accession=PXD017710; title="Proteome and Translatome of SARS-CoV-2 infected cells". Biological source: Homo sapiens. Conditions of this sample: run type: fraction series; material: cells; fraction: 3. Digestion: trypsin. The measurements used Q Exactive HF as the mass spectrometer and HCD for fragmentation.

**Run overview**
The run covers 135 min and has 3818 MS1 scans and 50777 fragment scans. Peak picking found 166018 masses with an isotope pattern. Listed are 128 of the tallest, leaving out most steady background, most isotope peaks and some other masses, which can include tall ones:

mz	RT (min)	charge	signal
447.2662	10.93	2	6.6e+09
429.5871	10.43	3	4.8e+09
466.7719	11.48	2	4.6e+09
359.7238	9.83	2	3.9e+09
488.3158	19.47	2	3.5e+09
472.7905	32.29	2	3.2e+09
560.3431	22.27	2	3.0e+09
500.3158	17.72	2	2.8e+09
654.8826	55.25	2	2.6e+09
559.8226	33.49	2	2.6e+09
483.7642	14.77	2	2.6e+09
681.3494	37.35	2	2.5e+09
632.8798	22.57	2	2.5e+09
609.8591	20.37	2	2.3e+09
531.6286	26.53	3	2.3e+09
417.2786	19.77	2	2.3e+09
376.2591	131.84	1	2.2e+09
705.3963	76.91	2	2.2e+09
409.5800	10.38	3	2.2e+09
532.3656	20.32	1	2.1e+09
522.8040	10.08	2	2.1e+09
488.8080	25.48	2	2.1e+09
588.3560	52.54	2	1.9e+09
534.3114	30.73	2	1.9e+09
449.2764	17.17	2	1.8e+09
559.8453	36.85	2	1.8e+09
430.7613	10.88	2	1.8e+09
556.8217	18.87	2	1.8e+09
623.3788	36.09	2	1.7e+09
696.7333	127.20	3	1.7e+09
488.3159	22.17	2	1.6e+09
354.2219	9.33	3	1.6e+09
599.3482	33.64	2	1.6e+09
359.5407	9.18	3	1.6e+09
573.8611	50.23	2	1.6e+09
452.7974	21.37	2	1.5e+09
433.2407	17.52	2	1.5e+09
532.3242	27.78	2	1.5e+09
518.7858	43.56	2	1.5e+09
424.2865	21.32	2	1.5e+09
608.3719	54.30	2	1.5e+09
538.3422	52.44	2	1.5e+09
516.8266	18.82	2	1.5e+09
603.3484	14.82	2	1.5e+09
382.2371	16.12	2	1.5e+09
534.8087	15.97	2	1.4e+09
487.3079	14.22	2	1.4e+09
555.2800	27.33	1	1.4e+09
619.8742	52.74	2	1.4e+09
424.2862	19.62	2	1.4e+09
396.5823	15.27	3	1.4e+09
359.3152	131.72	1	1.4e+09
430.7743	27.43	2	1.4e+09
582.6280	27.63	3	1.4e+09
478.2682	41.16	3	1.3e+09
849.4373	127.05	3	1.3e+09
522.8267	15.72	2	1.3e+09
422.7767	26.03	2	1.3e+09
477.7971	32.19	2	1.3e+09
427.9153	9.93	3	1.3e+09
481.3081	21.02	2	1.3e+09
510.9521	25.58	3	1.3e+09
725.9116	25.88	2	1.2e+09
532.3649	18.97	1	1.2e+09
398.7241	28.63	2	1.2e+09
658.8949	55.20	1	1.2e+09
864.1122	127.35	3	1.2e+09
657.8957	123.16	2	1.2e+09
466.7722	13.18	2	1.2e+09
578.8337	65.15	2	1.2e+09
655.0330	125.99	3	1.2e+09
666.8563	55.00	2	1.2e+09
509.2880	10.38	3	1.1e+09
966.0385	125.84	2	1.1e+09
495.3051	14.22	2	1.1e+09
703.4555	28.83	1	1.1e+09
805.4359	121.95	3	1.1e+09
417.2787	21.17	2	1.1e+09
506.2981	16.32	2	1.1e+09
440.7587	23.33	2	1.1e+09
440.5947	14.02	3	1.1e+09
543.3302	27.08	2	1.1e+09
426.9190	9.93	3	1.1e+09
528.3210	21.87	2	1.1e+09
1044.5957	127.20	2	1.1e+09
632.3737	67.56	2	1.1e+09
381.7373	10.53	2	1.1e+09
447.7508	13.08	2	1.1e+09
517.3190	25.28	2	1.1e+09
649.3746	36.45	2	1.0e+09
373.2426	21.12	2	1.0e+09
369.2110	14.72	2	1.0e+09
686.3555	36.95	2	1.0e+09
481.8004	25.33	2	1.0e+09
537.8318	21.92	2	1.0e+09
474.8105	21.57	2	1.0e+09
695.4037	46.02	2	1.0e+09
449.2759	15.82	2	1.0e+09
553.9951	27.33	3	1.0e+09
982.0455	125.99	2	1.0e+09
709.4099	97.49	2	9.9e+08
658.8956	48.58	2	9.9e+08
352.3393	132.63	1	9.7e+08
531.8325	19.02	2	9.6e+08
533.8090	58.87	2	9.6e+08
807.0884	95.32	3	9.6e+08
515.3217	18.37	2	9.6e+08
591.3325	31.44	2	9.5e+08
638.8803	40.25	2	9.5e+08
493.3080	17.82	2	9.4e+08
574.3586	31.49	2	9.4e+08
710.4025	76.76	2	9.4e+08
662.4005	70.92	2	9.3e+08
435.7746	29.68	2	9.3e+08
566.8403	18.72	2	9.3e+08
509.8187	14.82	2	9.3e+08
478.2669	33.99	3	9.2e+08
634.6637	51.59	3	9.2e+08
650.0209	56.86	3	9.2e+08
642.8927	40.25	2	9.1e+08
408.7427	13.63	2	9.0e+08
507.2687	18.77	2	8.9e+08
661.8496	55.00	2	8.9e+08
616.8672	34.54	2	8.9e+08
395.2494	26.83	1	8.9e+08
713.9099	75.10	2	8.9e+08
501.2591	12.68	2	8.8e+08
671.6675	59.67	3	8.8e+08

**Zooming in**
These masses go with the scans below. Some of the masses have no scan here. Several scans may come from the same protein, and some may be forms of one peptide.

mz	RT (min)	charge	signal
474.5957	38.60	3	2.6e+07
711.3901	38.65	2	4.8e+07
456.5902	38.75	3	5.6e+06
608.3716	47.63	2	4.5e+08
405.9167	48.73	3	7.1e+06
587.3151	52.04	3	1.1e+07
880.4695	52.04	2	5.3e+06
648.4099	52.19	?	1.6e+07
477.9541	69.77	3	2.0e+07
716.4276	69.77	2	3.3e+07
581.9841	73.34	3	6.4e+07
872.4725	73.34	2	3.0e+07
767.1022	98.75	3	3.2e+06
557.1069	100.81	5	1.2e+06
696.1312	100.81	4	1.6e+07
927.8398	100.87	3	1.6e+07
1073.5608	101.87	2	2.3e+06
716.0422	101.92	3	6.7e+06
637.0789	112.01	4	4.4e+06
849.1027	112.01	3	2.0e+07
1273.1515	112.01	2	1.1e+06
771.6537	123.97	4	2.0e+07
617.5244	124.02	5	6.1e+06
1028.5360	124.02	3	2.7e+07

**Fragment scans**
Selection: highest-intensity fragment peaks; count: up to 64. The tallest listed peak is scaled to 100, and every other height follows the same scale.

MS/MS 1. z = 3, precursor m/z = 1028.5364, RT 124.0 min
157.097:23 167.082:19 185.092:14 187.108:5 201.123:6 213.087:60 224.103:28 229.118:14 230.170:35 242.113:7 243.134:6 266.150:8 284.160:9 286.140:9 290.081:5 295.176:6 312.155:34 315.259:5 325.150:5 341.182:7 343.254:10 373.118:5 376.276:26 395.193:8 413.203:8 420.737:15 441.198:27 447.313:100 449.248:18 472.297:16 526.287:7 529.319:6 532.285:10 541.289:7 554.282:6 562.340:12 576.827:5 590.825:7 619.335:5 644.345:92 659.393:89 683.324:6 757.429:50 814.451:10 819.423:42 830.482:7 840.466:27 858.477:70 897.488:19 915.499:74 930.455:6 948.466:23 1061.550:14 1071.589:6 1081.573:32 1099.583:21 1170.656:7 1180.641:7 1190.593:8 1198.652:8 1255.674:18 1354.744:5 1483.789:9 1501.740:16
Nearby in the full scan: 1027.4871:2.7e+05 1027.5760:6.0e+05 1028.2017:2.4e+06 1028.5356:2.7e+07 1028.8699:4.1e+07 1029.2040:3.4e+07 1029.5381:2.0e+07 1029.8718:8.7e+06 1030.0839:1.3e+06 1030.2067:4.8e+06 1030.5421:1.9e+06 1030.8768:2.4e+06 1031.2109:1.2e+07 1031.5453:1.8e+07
Marked peaks: 157.097 VG internal; 167.082 PS-H2O internal; 185.092 PS internal; 187.108 SV internal; 201.123 DL-CO internal; 213.087 PD internal; 224.103 GPS-H2O internal; 229.118 DL internal; 230.170 cleaved tag; 242.113 GPS internal; 243.134 EL internal; 266.150 PSV-H2O internal; 284.160 PSV internal; 286.140 GDL internal; 290.081 EC(+57.02) internal; 312.155 VPD internal; 315.259 a1+; 341.182 GPSV internal; 343.254 b1+; 373.118 C(+57.02)PD internal; 376.276 y1+; 441.198 EVPD internal; 447.313 y2+; 472.297 b2+; 529.319 b3+; 554.282 PDVEL internal; 562.340 y3+; 644.345 b4+; 659.393 y4+; 683.324 PDVELE internal; 757.429 b5+; 819.423 y5+; 830.482 a6+; 840.466 b6-H2O+; 858.477 b6+; 897.488 b7-H2O+; 915.499 b7+; 930.455 y6-H2O+; 948.466 y6+; 1061.550 y7+; 1071.589 a9+; 1081.573 b9-H2O+; 1099.583 b9+; 1170.656 a10+; 1180.641 b10-H2O+; 1190.593 y8+; 1198.652 b10+; 1255.674 b11+; 1354.744 b12+; 1483.789 b13+; 1501.740 y11+
Matches: {"(+229.16)-LEGDLTGPSVGVEVPDVELEC(+57.02)PDAK(+229.16)": "99%"}

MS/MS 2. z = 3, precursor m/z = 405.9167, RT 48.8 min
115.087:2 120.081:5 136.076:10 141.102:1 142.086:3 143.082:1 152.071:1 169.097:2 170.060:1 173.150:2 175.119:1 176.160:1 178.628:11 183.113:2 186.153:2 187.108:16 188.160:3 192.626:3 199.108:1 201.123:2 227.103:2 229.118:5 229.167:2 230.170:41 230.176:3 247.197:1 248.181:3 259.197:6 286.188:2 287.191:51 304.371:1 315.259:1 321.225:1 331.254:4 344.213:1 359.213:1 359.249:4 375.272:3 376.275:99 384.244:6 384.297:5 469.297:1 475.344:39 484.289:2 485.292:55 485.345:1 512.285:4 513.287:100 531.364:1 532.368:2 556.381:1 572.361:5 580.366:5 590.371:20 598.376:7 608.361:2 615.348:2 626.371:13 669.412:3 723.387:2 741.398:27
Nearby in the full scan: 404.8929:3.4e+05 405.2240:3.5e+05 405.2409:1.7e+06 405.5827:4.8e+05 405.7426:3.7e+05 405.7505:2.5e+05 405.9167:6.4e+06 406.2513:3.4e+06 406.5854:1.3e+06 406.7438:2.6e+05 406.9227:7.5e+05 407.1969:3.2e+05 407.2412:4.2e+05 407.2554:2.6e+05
Marked peaks: 199.108 PE-CO internal; 201.123 ID-CO internal; 227.103 PE internal; 229.118 ID internal; 230.170 cleaved tag; 259.197 a1+; 287.191 b1+; 359.249 y1-NH3+; 376.275 y1+; 384.244 b2+; 475.344 y2+; 485.292 a3+; 513.287 b3+; 572.361 y3-H2O+; 590.371 y3+; 598.376 a4+; 608.361 b4-H2O+; 626.371 b4+; 723.387 b5-H2O+; 741.398 b5+
Matches: {"(+229.16)-GPEIDVK(+229.16)": "50%", "(+229.16)-GPELDVK(+229.16)": "50%"}
The I/L forms fit the peaks equally well.

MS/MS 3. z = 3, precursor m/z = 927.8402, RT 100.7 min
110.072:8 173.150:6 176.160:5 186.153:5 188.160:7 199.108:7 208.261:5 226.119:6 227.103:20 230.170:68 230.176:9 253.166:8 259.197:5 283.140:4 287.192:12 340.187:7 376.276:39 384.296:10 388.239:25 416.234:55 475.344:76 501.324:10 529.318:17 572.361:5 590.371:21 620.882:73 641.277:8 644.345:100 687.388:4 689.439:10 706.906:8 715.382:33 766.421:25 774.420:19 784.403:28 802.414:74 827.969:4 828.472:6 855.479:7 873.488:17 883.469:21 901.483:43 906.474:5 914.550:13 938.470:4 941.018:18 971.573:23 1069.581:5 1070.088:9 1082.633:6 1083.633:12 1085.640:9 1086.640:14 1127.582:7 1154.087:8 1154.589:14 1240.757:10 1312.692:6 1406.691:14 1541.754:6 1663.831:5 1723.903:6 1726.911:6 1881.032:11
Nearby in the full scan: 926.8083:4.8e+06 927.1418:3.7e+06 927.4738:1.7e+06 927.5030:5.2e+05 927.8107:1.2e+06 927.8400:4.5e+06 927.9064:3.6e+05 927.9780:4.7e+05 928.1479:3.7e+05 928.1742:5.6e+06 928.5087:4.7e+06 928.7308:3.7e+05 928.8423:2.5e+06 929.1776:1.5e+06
Marked peaks: 199.108 PE-CO internal; 226.119 PQ internal; 227.103 PE internal; 230.170 cleaved tag; 259.197 a1+; 283.140 GPQ internal; 287.192 b1+; 340.187 PEL internal; 376.276 y1+; 388.239 a2+; 416.234 b2+; 475.344 y2+; 501.324 a3+; 529.318 b3+; 572.361 y3-H2O+; 590.371 y3+; 620.882 y9++; 641.277 PELEGD internal; 644.345 b4+; 687.388 a5+; 689.439 y4+; 706.906 y11++; 715.382 b5+; 774.420 a6+; 784.403 b6-H2O+; 802.414 b6+; 827.969 y13++; 828.472 y13++ isotope; 873.488 a7+; 883.469 b7-H2O+; 901.483 b7+; 914.550 y6+; 941.018 y15++; 971.573 y7+; 1069.581 y18++; 1070.088 y18++ isotope; 1127.582 b9+; 1154.087 b20++; 1154.589 b20++ isotope; 1240.757 y9+; 1541.754 b13+; 1881.032 y15+
Matches: {"(+229.16)-GEIDASVPELEGDLRGPQVDVK(+229.16)": "99%"}

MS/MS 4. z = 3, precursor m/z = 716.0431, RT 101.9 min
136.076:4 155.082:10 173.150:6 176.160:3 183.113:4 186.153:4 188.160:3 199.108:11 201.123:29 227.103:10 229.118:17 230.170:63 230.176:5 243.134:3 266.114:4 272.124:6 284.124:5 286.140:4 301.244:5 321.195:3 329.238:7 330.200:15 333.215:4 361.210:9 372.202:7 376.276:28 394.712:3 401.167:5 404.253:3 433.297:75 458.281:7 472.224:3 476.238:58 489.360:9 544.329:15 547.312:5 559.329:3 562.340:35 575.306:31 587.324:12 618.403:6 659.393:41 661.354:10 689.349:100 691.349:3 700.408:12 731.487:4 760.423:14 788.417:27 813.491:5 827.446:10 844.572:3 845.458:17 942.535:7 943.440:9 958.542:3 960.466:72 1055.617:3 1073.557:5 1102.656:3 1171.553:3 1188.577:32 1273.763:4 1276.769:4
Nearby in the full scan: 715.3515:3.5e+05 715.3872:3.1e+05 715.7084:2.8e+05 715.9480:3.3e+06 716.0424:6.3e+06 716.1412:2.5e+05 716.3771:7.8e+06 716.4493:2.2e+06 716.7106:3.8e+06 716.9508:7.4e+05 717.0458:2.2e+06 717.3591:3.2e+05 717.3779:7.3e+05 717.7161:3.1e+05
Marked peaks: 155.082 GP internal; 199.108 PE-CO internal; 201.123 DI-CO internal; 227.103 PE internal; 229.118 DI internal; 230.170 cleaved tag; 243.134 IE internal; 266.114 EGP-H2O internal; 272.124 VGD internal; 284.124 EGP internal; 286.140 GDI internal; 321.195 y4-H2O++; 330.200 y4++; 333.215 a1+; 361.210 b1+; 376.276 y1+; 401.167 GDID internal; 433.297 y2+; 476.238 b2+; 544.329 y3-H2O+; 547.312 a3+; 562.340 y3+; 575.306 b3+; 659.393 y4+; 661.354 a4+; 689.349 b4+; 760.423 a5+; 788.417 b5+; 827.446 y6-H2O+; 845.458 y6+; 943.440 b7-NH3+; 958.542 y7+; 960.466 b7+; 1073.557 b8+; 1171.553 b9-NH3+; 1188.577 b9+
Matches: {"(+229.16)-MDVNVGDIDIEGPEGK(+229.16)": "99%"}

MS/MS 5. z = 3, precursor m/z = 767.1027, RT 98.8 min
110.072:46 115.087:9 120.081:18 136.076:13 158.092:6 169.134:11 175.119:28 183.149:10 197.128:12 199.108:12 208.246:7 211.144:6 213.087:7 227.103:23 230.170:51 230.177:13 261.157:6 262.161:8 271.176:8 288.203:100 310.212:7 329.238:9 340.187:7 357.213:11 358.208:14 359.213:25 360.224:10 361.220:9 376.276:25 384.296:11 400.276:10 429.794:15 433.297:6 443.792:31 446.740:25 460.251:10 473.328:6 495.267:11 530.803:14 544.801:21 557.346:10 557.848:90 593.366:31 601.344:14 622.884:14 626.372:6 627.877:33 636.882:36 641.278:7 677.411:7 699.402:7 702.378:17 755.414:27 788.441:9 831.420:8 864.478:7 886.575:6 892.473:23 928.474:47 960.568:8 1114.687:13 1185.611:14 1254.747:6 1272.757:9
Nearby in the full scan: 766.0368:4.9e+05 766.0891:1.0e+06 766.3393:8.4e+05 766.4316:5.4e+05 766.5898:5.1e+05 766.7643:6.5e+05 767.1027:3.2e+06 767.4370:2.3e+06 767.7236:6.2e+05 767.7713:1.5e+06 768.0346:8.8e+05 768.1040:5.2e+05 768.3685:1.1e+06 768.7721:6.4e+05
Marked peaks: 158.092 y1-NH3+; 169.134 VP-CO internal; 175.119 y1+; 197.128 VP internal; 199.108 PE-CO internal; 227.103 PE internal; 230.170 cleaved tag; 271.176 y2-NH3+; 288.203 y2+; 340.187 PEL internal; 443.792 b4++; 460.251 y4+; 557.848 b6++; 593.366 b7++; 627.877 b8-H2O++; 636.882 b8++; 641.278 PELEGD internal; 677.411 b9-H2O++; 702.378 y6+; 831.420 y7+; 886.575 b4+; 928.474 y8+; 1114.687 b6+; 1185.611 y11+; 1254.747 b8-H2O+; 1272.757 b8+
Matches: {"(+229.16)-LK(+229.16)GEIDASVPELEGDLR": "99%"}

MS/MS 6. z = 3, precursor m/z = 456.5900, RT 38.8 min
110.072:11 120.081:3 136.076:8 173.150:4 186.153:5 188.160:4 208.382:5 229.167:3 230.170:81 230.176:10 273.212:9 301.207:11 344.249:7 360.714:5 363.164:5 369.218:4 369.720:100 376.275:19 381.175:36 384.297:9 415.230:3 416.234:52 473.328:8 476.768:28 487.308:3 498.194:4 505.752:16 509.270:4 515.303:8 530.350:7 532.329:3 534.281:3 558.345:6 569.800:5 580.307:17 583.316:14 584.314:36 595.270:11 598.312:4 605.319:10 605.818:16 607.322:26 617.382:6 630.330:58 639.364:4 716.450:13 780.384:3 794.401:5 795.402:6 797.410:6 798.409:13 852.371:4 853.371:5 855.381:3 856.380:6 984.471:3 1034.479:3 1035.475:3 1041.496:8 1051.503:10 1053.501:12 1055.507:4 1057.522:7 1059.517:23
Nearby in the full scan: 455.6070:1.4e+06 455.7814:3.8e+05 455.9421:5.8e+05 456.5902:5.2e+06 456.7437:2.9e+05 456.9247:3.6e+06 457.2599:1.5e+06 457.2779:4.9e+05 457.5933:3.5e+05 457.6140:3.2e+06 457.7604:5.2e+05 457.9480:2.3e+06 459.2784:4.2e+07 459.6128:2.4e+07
Marked peaks: 230.170 cleaved tag; 273.212 a1+; 301.207 b1+; 376.275 y1+; 416.234 b2+; 473.328 y2+; 476.768 y7++; 487.308 a3+; 515.303 b3+; 530.350 y3+; 534.281 y8++; 617.382 y4+; 716.450 y5+
Matches: {"(+229.16)-ADVDVSGPK(+229.16) and a sodium ion in place of a proton (+21.982 Da), position not fixed by the fragments": "90%"}

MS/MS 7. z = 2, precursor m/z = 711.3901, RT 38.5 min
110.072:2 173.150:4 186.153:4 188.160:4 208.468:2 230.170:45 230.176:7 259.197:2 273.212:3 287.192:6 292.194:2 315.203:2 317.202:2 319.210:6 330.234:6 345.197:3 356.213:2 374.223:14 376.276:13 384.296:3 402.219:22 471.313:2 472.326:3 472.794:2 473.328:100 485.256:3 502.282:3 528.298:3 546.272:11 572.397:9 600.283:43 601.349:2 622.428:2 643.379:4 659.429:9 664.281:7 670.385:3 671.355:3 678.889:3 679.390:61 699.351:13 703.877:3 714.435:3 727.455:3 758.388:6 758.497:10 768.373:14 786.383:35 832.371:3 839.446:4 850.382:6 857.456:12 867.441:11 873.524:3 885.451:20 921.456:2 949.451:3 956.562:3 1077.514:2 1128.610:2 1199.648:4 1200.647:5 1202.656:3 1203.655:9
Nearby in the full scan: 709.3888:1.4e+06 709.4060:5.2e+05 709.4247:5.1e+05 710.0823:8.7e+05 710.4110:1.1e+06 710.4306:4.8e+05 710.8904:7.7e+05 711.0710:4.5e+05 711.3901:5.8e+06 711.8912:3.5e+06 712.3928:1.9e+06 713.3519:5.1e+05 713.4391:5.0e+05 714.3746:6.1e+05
Marked peaks: 230.170 cleaved tag; 259.197 a1+; 287.192 b1+; 374.223 a2+; 376.276 y1+; 402.219 b2+; 473.328 y2+; 485.256 b3-CH4SO+; 572.397 y3+; 600.283 b4-CH4SO+; 659.429 y4+; 664.281 b4+; 679.390 prec-CH4SO++; 699.351 b5-CH4SO+; 758.497 y5+; 786.383 b6-CH4SO+; 832.371 b6-H2O+; 850.382 b6+; 873.524 y6+; 885.451 b7-CH4SO+; 921.456 a7+; 949.451 b7+; 956.562 y7-CH4SO+
Matches: {"(+229.16)-GDM(+15.99)DVSVPK(+229.16)": "99%"}

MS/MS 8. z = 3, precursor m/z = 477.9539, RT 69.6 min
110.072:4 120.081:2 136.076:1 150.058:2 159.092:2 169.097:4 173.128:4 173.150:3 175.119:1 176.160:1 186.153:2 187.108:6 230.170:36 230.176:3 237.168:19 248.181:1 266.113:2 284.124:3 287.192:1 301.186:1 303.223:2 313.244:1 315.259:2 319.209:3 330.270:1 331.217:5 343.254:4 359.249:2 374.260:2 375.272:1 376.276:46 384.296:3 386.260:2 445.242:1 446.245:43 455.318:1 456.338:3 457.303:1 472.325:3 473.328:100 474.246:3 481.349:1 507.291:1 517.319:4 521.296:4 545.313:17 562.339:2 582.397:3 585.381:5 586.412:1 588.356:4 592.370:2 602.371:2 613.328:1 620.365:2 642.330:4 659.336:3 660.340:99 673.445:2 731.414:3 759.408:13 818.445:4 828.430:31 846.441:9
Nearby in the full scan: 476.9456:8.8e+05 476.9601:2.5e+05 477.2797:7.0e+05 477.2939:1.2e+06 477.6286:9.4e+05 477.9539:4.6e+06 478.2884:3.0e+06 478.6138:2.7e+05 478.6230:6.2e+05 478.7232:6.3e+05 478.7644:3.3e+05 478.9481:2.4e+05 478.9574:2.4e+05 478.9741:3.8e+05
Marked peaks: 169.097 VS-H2O internal; 187.108 VS internal; 230.170 cleaved tag; 237.168 y2++; 303.223 a1+; 331.217 b1+; 359.249 y1-NH3+; 376.276 y1+; 446.245 b2+; 455.318 y2-H2O+; 473.328 y2+; 517.319 a3+; 545.313 b3+; 586.412 y3+; 642.330 b4-H2O+; 660.340 b4+; 673.445 y4+; 731.414 a5+; 759.408 b5+; 818.445 a6+; 828.430 b6-H2O+; 846.441 b6+
Matches: {"(+229.16)-TDVDVSLPK(+229.16)": "99%"}

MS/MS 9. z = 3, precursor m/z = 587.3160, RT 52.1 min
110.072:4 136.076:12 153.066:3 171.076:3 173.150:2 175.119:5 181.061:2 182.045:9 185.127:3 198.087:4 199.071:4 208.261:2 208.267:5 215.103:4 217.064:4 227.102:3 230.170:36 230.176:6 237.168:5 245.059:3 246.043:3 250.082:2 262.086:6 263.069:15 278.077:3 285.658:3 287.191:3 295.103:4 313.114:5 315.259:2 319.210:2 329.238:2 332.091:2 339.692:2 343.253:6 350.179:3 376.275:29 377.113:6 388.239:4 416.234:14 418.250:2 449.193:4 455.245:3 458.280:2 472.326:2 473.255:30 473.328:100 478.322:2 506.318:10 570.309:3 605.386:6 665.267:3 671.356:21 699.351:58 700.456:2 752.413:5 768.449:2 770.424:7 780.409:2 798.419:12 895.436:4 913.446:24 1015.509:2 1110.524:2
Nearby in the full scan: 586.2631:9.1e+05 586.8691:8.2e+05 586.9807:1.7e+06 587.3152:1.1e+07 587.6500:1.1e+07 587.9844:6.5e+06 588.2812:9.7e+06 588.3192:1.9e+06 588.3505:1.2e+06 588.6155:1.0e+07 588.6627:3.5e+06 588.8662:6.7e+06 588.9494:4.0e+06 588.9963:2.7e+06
Marked peaks: 215.103 VD internal; 227.102 PE internal; 230.170 cleaved tag; 237.168 y2++; 262.086 M(+15.99)N internal; 263.069 DM(+15.99) internal; 287.191 b1+; 376.275 y1+; 377.113 DM(+15.99)N internal; 388.239 a2+; 416.234 b2+; 455.245 b3-H2O+; 473.255 b3+; 473.328 y2+; 570.309 b4+; 671.356 a5+; 699.351 b5+; 700.456 y4+; 770.424 a6+; 780.409 b6-H2O+; 798.419 b6+; 895.436 b7-H2O+; 913.446 b7+; 1110.524 b9-CH4SO+
Matches: {"(+229.16)-GEGPEVDM(+15.99)NLPK(+229.16)": "99%"}

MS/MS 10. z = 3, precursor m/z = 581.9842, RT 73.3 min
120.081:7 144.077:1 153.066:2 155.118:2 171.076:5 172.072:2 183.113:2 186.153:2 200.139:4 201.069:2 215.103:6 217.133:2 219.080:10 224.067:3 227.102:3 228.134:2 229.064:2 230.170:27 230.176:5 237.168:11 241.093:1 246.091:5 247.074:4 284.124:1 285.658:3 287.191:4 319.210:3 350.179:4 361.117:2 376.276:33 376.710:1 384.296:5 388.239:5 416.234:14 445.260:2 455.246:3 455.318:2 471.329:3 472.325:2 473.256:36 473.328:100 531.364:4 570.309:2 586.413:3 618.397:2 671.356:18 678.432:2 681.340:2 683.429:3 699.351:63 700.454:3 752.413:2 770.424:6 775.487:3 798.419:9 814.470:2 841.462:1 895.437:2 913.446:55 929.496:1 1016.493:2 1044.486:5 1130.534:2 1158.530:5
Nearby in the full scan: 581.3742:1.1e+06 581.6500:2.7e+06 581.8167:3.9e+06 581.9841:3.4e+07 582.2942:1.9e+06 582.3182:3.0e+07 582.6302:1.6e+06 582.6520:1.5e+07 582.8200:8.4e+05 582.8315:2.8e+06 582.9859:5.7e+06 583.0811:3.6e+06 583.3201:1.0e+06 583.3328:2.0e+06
Relative to scan 9, this peptide measures about 16.00 Da lighter. Recurring here: scan 9's b4+, b5+, b6+, b7+, y1+, y2+, y2++ and y4+.
Marked peaks: 200.139 NL-CO internal; 215.103 VD internal; 219.080 DM-CO internal; 227.102 PE internal; 228.134 NL internal; 230.170 cleaved tag; 237.168 y2++; 246.091 MN internal; 247.074 DM internal; 284.124 EGP internal; 287.191 b1+; 361.117 DMN internal; 376.276 y1+; 388.239 a2+; 416.234 b2+; 445.260 a3+; 455.246 b3-H2O+; 455.318 y2-H2O+; 473.256 b3+; 473.328 y2+; 570.309 b4+; 586.413 y3+; 671.356 a5+; 681.340 b5-H2O+; 683.429 y4-NH3+; 699.351 b5+; 700.454 y4+; 770.424 a6+; 798.419 b6+; 814.470 y5-NH3+; 895.437 b7-H2O+; 913.446 b7+; 929.496 y6-NH3+; 1016.493 a8+; 1044.486 b8+; 1130.534 a9+; 1158.530 b9+
Matches: {"(+229.16)-GEGPEVDMNLPK(+229.16)": "99%"}

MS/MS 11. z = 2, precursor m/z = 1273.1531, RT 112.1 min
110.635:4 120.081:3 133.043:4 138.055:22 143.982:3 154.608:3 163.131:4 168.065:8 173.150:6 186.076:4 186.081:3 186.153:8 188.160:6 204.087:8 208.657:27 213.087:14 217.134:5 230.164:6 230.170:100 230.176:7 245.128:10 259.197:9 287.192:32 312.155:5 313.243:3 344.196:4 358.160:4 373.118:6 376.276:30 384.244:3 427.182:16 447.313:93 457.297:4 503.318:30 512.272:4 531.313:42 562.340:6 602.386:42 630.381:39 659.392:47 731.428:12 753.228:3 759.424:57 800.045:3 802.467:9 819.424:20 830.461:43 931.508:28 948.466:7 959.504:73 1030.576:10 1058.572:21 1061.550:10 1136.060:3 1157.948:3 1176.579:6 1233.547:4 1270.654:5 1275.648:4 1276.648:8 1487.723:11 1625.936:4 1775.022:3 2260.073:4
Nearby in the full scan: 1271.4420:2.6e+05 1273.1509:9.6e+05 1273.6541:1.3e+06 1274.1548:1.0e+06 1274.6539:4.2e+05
Marked peaks: 120.081 F immonium; 133.043 C(cam) immonium; 213.087 PD internal; 217.134 PF-CO internal; 230.170 cleaved tag; 245.128 PF internal; 259.197 a1+; 287.192 b1+; 312.155 VPD internal; 344.196 PFV internal; 358.160 DLE internal; 373.118 C(+57.02)PD internal; 376.276 y1+; 384.244 b2+; 427.182 PDVD internal; 447.313 y2+; 503.318 a3+; 531.313 b3+; 562.340 y3+; 602.386 a4+; 630.381 b4+; 659.392 y4+; 731.428 a5+; 759.424 b5+; 802.467 a6+; 819.424 y5+; 830.461 b6+; 931.508 a7+; 948.466 y6+; 959.504 b7+; 1030.576 a8+; 1058.572 b8+; 1061.550 y7+; 1176.579 y8+; 1270.654 b10+; 1275.648 y9+; 1487.723 y11+
Matches: {"(+229.16)-GPFVEAEVPDVDLEC(+57.02)PDAK(+229.16)": "99%"}

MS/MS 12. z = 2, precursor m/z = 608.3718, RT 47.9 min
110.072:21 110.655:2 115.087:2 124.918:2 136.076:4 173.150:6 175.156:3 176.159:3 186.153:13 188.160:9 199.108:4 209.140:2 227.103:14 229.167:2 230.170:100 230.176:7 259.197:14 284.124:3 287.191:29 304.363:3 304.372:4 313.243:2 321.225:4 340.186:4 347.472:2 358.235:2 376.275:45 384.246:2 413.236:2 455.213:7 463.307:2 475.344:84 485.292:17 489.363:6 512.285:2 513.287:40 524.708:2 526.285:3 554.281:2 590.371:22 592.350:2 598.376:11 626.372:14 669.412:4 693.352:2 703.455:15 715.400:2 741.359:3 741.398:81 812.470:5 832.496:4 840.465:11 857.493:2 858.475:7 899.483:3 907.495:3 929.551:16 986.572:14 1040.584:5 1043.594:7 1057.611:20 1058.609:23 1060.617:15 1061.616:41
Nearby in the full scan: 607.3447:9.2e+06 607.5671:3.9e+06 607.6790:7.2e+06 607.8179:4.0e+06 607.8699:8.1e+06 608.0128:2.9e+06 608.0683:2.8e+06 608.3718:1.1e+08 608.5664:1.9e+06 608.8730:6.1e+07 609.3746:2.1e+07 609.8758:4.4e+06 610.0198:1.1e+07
Marked peaks: 199.108 PE-CO internal; 227.103 PE internal; 230.170 cleaved tag; 259.197 a1+; 287.191 b1+; 340.186 PEI internal; 376.275 y1+; 384.246 b2+; 455.213 PEID internal; 475.344 y2+; 485.292 a3+; 513.287 b3+; 554.281 PEIDV internal; 590.371 y3+; 598.376 a4+; 626.372 b4+; 703.455 y4+; 741.398 b5+; 812.470 a6+; 832.496 y5+; 840.465 b6+; 929.551 y6+
Matches: {"(+229.16)-GPEIDVK(+229.16)": "50%", "(+229.16)-GPELDVK(+229.16)": "50%"}
The I/L forms fit the peaks equally well.

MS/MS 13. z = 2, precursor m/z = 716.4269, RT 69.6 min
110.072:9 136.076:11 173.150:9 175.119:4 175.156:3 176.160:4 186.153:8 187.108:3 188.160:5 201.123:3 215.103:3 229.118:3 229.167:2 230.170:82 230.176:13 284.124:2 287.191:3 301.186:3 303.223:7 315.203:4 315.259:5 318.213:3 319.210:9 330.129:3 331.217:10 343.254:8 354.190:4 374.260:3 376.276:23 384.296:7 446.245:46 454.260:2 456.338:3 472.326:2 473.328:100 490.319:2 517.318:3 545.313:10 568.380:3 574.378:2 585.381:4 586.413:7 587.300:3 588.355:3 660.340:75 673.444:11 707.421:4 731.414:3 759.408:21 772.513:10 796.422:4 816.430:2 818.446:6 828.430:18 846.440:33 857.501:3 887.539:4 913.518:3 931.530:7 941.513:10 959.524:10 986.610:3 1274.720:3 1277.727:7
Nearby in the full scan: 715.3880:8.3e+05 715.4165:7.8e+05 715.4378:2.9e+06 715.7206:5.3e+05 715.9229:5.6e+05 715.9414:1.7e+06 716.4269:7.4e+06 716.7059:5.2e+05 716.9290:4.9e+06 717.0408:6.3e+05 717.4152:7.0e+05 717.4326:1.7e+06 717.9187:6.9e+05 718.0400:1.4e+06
The same neutral mass as scan 8, in a different charge state and at about the same time. The peaks in common include scan 8's b3+, b4+, b5+, b6+, y1+, y2+, y3+ and y4+.
Marked peaks: 187.108 VS internal; 201.123 SL internal; 215.103 DV internal; 230.170 cleaved tag; 303.223 a1+; 330.129 DVD internal; 331.217 b1+; 376.276 y1+; 446.245 b2+; 473.328 y2+; 517.318 a3+; 545.313 b3+; 586.413 y3+; 660.340 b4+; 673.444 y4+; 707.421 prec-H2O++; 731.414 a5+; 759.408 b5+; 772.513 y5+; 818.446 a6+; 828.430 b6-H2O+; 846.440 b6+; 887.539 y6+; 931.530 a7+; 941.513 b7-H2O+; 959.524 b7+; 986.610 y7+
Matches: {"(+229.16)-TDVDVSLPK(+229.16)": "99%"}

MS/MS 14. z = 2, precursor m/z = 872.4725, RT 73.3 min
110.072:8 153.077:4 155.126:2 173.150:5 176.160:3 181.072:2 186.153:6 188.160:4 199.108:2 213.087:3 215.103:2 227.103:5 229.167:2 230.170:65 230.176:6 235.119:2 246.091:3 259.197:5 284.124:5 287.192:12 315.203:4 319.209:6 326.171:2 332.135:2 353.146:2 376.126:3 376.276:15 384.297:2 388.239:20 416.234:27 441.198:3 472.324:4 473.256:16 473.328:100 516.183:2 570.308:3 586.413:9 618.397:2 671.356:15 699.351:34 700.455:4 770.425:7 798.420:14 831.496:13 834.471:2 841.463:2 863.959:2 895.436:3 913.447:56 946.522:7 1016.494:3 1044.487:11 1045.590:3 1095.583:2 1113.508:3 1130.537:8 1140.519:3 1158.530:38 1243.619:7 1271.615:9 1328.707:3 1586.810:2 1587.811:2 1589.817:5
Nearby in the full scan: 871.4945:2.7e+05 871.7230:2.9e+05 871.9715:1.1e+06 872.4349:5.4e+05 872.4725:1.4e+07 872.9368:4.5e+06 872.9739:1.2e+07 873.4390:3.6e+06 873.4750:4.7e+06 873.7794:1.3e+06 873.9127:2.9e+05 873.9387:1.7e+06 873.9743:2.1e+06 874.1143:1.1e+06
Same neutral mass as scan 10, at another charge and at about the same time. The peaks in common include scan 10's b6+, b7+, b8+, b9+, y1+, y2+, y3+ and y4+.
Marked peaks: 199.108 PE-CO internal; 215.103 VD internal; 227.103 PE internal; 230.170 cleaved tag; 246.091 MN internal; 259.197 a1+; 284.124 EGP internal; 287.192 b1+; 326.171 PEV internal; 376.276 y1+; 388.239 a2+; 416.234 b2+; 441.198 PEVD internal; 473.256 b3+; 473.328 y2+; 570.308 b4+; 586.413 y3+; 671.356 a5+; 699.351 b5+; 700.455 y4+; 770.425 a6+; 798.420 b6+; 831.496 y5+; 863.959 prec-NH3++; 895.436 b7-H2O+; 913.447 b7+; 946.522 y6+; 1016.494 a8+; 1044.487 b8+; 1045.590 y7+; 1130.537 a9+; 1140.519 b9-H2O+; 1158.530 b9+; 1243.619 a10+; 1271.615 b10+; 1328.707 y10+
Matches: {"(+229.16)-GEGPEVDMNLPK(+229.16)": "99%"}

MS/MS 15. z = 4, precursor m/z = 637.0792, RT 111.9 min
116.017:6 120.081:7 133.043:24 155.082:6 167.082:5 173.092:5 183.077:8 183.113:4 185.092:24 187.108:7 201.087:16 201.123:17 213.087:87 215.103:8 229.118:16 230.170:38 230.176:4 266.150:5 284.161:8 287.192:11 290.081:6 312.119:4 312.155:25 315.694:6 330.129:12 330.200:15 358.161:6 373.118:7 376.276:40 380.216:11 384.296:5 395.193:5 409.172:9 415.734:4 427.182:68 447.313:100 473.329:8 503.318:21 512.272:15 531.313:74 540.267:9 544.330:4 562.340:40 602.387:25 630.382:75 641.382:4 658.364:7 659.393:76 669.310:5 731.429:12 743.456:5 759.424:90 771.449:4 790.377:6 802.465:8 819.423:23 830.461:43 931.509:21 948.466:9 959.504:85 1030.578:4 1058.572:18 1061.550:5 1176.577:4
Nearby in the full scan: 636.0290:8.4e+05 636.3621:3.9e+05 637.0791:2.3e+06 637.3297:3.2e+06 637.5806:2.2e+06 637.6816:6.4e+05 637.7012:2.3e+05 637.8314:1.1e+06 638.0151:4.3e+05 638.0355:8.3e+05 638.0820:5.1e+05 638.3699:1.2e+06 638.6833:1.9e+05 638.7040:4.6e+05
Same neutral mass as scan 11, at another charge and at about the same time. Recurring here: that scan's y1+, y2+, y3+, y4+, y5+, y6+, y7+ and y8+.
Marked peaks: 120.081 F immonium; 133.043 C(cam) immonium; 173.092 EA-CO internal; 183.077 EA-H2O internal; 185.092 PD-CO internal; 187.108 DV-CO internal; 201.087 EA internal; 201.123 VE-CO internal; 213.087 PD internal; 215.103 DV internal; 229.118 VE internal; 230.170 cleaved tag; 287.192 b1+; 290.081 EC(+57.02) internal; 312.119 EAE-H2O internal; 312.155 VPD internal; 330.129 EAE internal; 330.200 y4++; 358.161 DLE internal; 373.118 C(+57.02)PD internal; 376.276 y1+; 427.182 PDVD internal; 447.313 y2+; 503.318 a3+; 531.313 b3+; 540.267 PDVDL internal; 544.330 y3-H2O+; 562.340 y3+; 602.387 a4+; 630.382 b4+; 641.382 y4-H2O+; 659.393 y4+; 669.310 PDVDLE internal; 731.429 a5+; 759.424 b5+; 802.465 a6+; 819.423 y5+; 830.461 b6+; 931.509 a7+; 948.466 y6+; 959.504 b7+; 1030.578 a8+; 1058.572 b8+; 1061.550 y7+; 1176.577 y8+
Matches: {"(+229.16)-GPFVEAEVPDVDLEC(+57.02)PDAK(+229.16)": "99%"}

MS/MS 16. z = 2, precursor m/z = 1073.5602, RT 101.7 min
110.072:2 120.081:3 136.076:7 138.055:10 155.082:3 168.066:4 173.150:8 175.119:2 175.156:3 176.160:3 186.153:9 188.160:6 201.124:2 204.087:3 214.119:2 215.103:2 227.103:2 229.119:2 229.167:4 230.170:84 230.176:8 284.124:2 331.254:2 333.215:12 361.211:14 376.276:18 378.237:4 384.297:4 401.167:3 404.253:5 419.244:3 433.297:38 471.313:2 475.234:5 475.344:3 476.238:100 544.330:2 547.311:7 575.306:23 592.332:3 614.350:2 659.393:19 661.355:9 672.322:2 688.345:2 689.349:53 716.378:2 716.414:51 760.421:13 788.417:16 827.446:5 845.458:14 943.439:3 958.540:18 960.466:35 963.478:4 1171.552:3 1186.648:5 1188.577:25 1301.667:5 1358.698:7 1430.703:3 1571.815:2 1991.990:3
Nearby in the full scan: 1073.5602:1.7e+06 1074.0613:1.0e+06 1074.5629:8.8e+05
The same neutral mass as scan 4, at another charge and at about the same time. Recurring here: scan 4's b5+, b7+, b9+, y1+, y2+, y4+, y6+ and y7+.
Marked peaks: 155.082 GP internal; 201.124 DI-CO internal; 214.119 VN internal; 215.103 DV internal; 227.103 PE internal; 229.119 DI internal; 230.170 cleaved tag; 284.124 EGP internal; 333.215 a1+; 361.211 b1+; 376.276 y1+; 401.167 GDID internal; 433.297 y2+; 476.238 b2+; 544.330 y3-H2O+; 547.311 a3+; 575.306 b3+; 659.393 y4+; 661.355 a4+; 672.322 b4-NH3+; 689.349 b4+; 716.414 y5+; 760.421 a5+; 788.417 b5+; 827.446 y6-H2O+; 845.458 y6+; 943.439 b7-NH3+; 958.540 y7+; 960.466 b7+; 1171.552 b9-NH3+; 1186.648 y9+; 1188.577 b9+; 1301.667 b10+; 1358.698 y11+; 1430.703 b11+; 1571.815 y13+
Matches: {"(+229.16)-MDVNVGDIDIEGPEGK(+229.16)": "99%"}

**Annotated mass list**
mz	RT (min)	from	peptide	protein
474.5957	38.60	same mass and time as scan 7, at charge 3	(+229.16)-GDM(+15.99)DVSVPK(+229.16)	AHNAK
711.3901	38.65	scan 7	(+229.16)-GDM(+15.99)DVSVPK(+229.16)	AHNAK
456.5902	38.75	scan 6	(+229.16)-ADVDVSGPK(+229.16) plus a sodium ion in place of a proton (+21.982 Da), site not determined	AHNAK
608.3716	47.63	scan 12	(+229.16)-GPEIDVK(+229.16) (I or L uncertain)	AHNAK
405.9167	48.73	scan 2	(+229.16)-GPEIDVK(+229.16) (I or L uncertain)	AHNAK
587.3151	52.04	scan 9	(+229.16)-GEGPEVDM(+15.99)NLPK(+229.16)	AHNAK
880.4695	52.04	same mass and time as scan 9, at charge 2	(+229.16)-GEGPEVDM(+15.99)NLPK(+229.16)	AHNAK
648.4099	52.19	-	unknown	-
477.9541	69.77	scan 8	(+229.16)-TDVDVSLPK(+229.16)	AHNAK
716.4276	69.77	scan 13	(+229.16)-TDVDVSLPK(+229.16)	AHNAK
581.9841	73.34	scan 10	(+229.16)-GEGPEVDMNLPK(+229.16)	AHNAK
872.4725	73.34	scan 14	(+229.16)-GEGPEVDMNLPK(+229.16)	AHNAK
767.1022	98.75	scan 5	(+229.16)-LK(+229.16)GEIDASVPELEGDLR	AHNAK
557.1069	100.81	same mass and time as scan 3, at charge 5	(+229.16)-GEIDASVPELEGDLRGPQVDVK(+229.16)	AHNAK
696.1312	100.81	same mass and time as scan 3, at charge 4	(+229.16)-GEIDASVPELEGDLRGPQVDVK(+229.16)	AHNAK
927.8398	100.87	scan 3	(+229.16)-GEIDASVPELEGDLRGPQVDVK(+229.16)	AHNAK
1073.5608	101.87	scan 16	(+229.16)-MDVNVGDIDIEGPEGK(+229.16)	AHNAK
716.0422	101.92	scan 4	(+229.16)-MDVNVGDIDIEGPEGK(+229.16)	AHNAK
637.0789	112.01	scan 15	(+229.16)-GPFVEAEVPDVDLEC(+57.02)PDAK(+229.16)	AHNAK
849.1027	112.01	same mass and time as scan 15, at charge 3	(+229.16)-GPFVEAEVPDVDLEC(+57.02)PDAK(+229.16)	AHNAK
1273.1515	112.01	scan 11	(+229.16)-GPFVEAEVPDVDLEC(+57.02)PDAK(+229.16)	AHNAK
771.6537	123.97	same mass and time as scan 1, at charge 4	(+229.16)-LEGDLTGPSVGVEVPDVELEC(+57.02)PDAK(+229.16)	AHNAK
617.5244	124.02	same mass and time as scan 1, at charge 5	(+229.16)-LEGDLTGPSVGVEVPDVELEC(+57.02)PDAK(+229.16)	AHNAK
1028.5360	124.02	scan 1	(+229.16)-LEGDLTGPSVGVEVPDVELEC(+57.02)PDAK(+229.16)	AHNAK

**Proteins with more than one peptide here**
- Scans 1, 2, 3, 4, 5, 6, 7, 8, 9, 10, 11, 12, 13, 14, 15 and 16: 10 peptides of Neuroblast differentiation-associated protein AHNAK (AHNAK, Q09666). These scans cover residues 1409-1417, 1525-1536, 1595-1603, 1610-1616, 1620-1635, 1669-1677, 1795-1837 and 1880-1904 of its 5890 residues.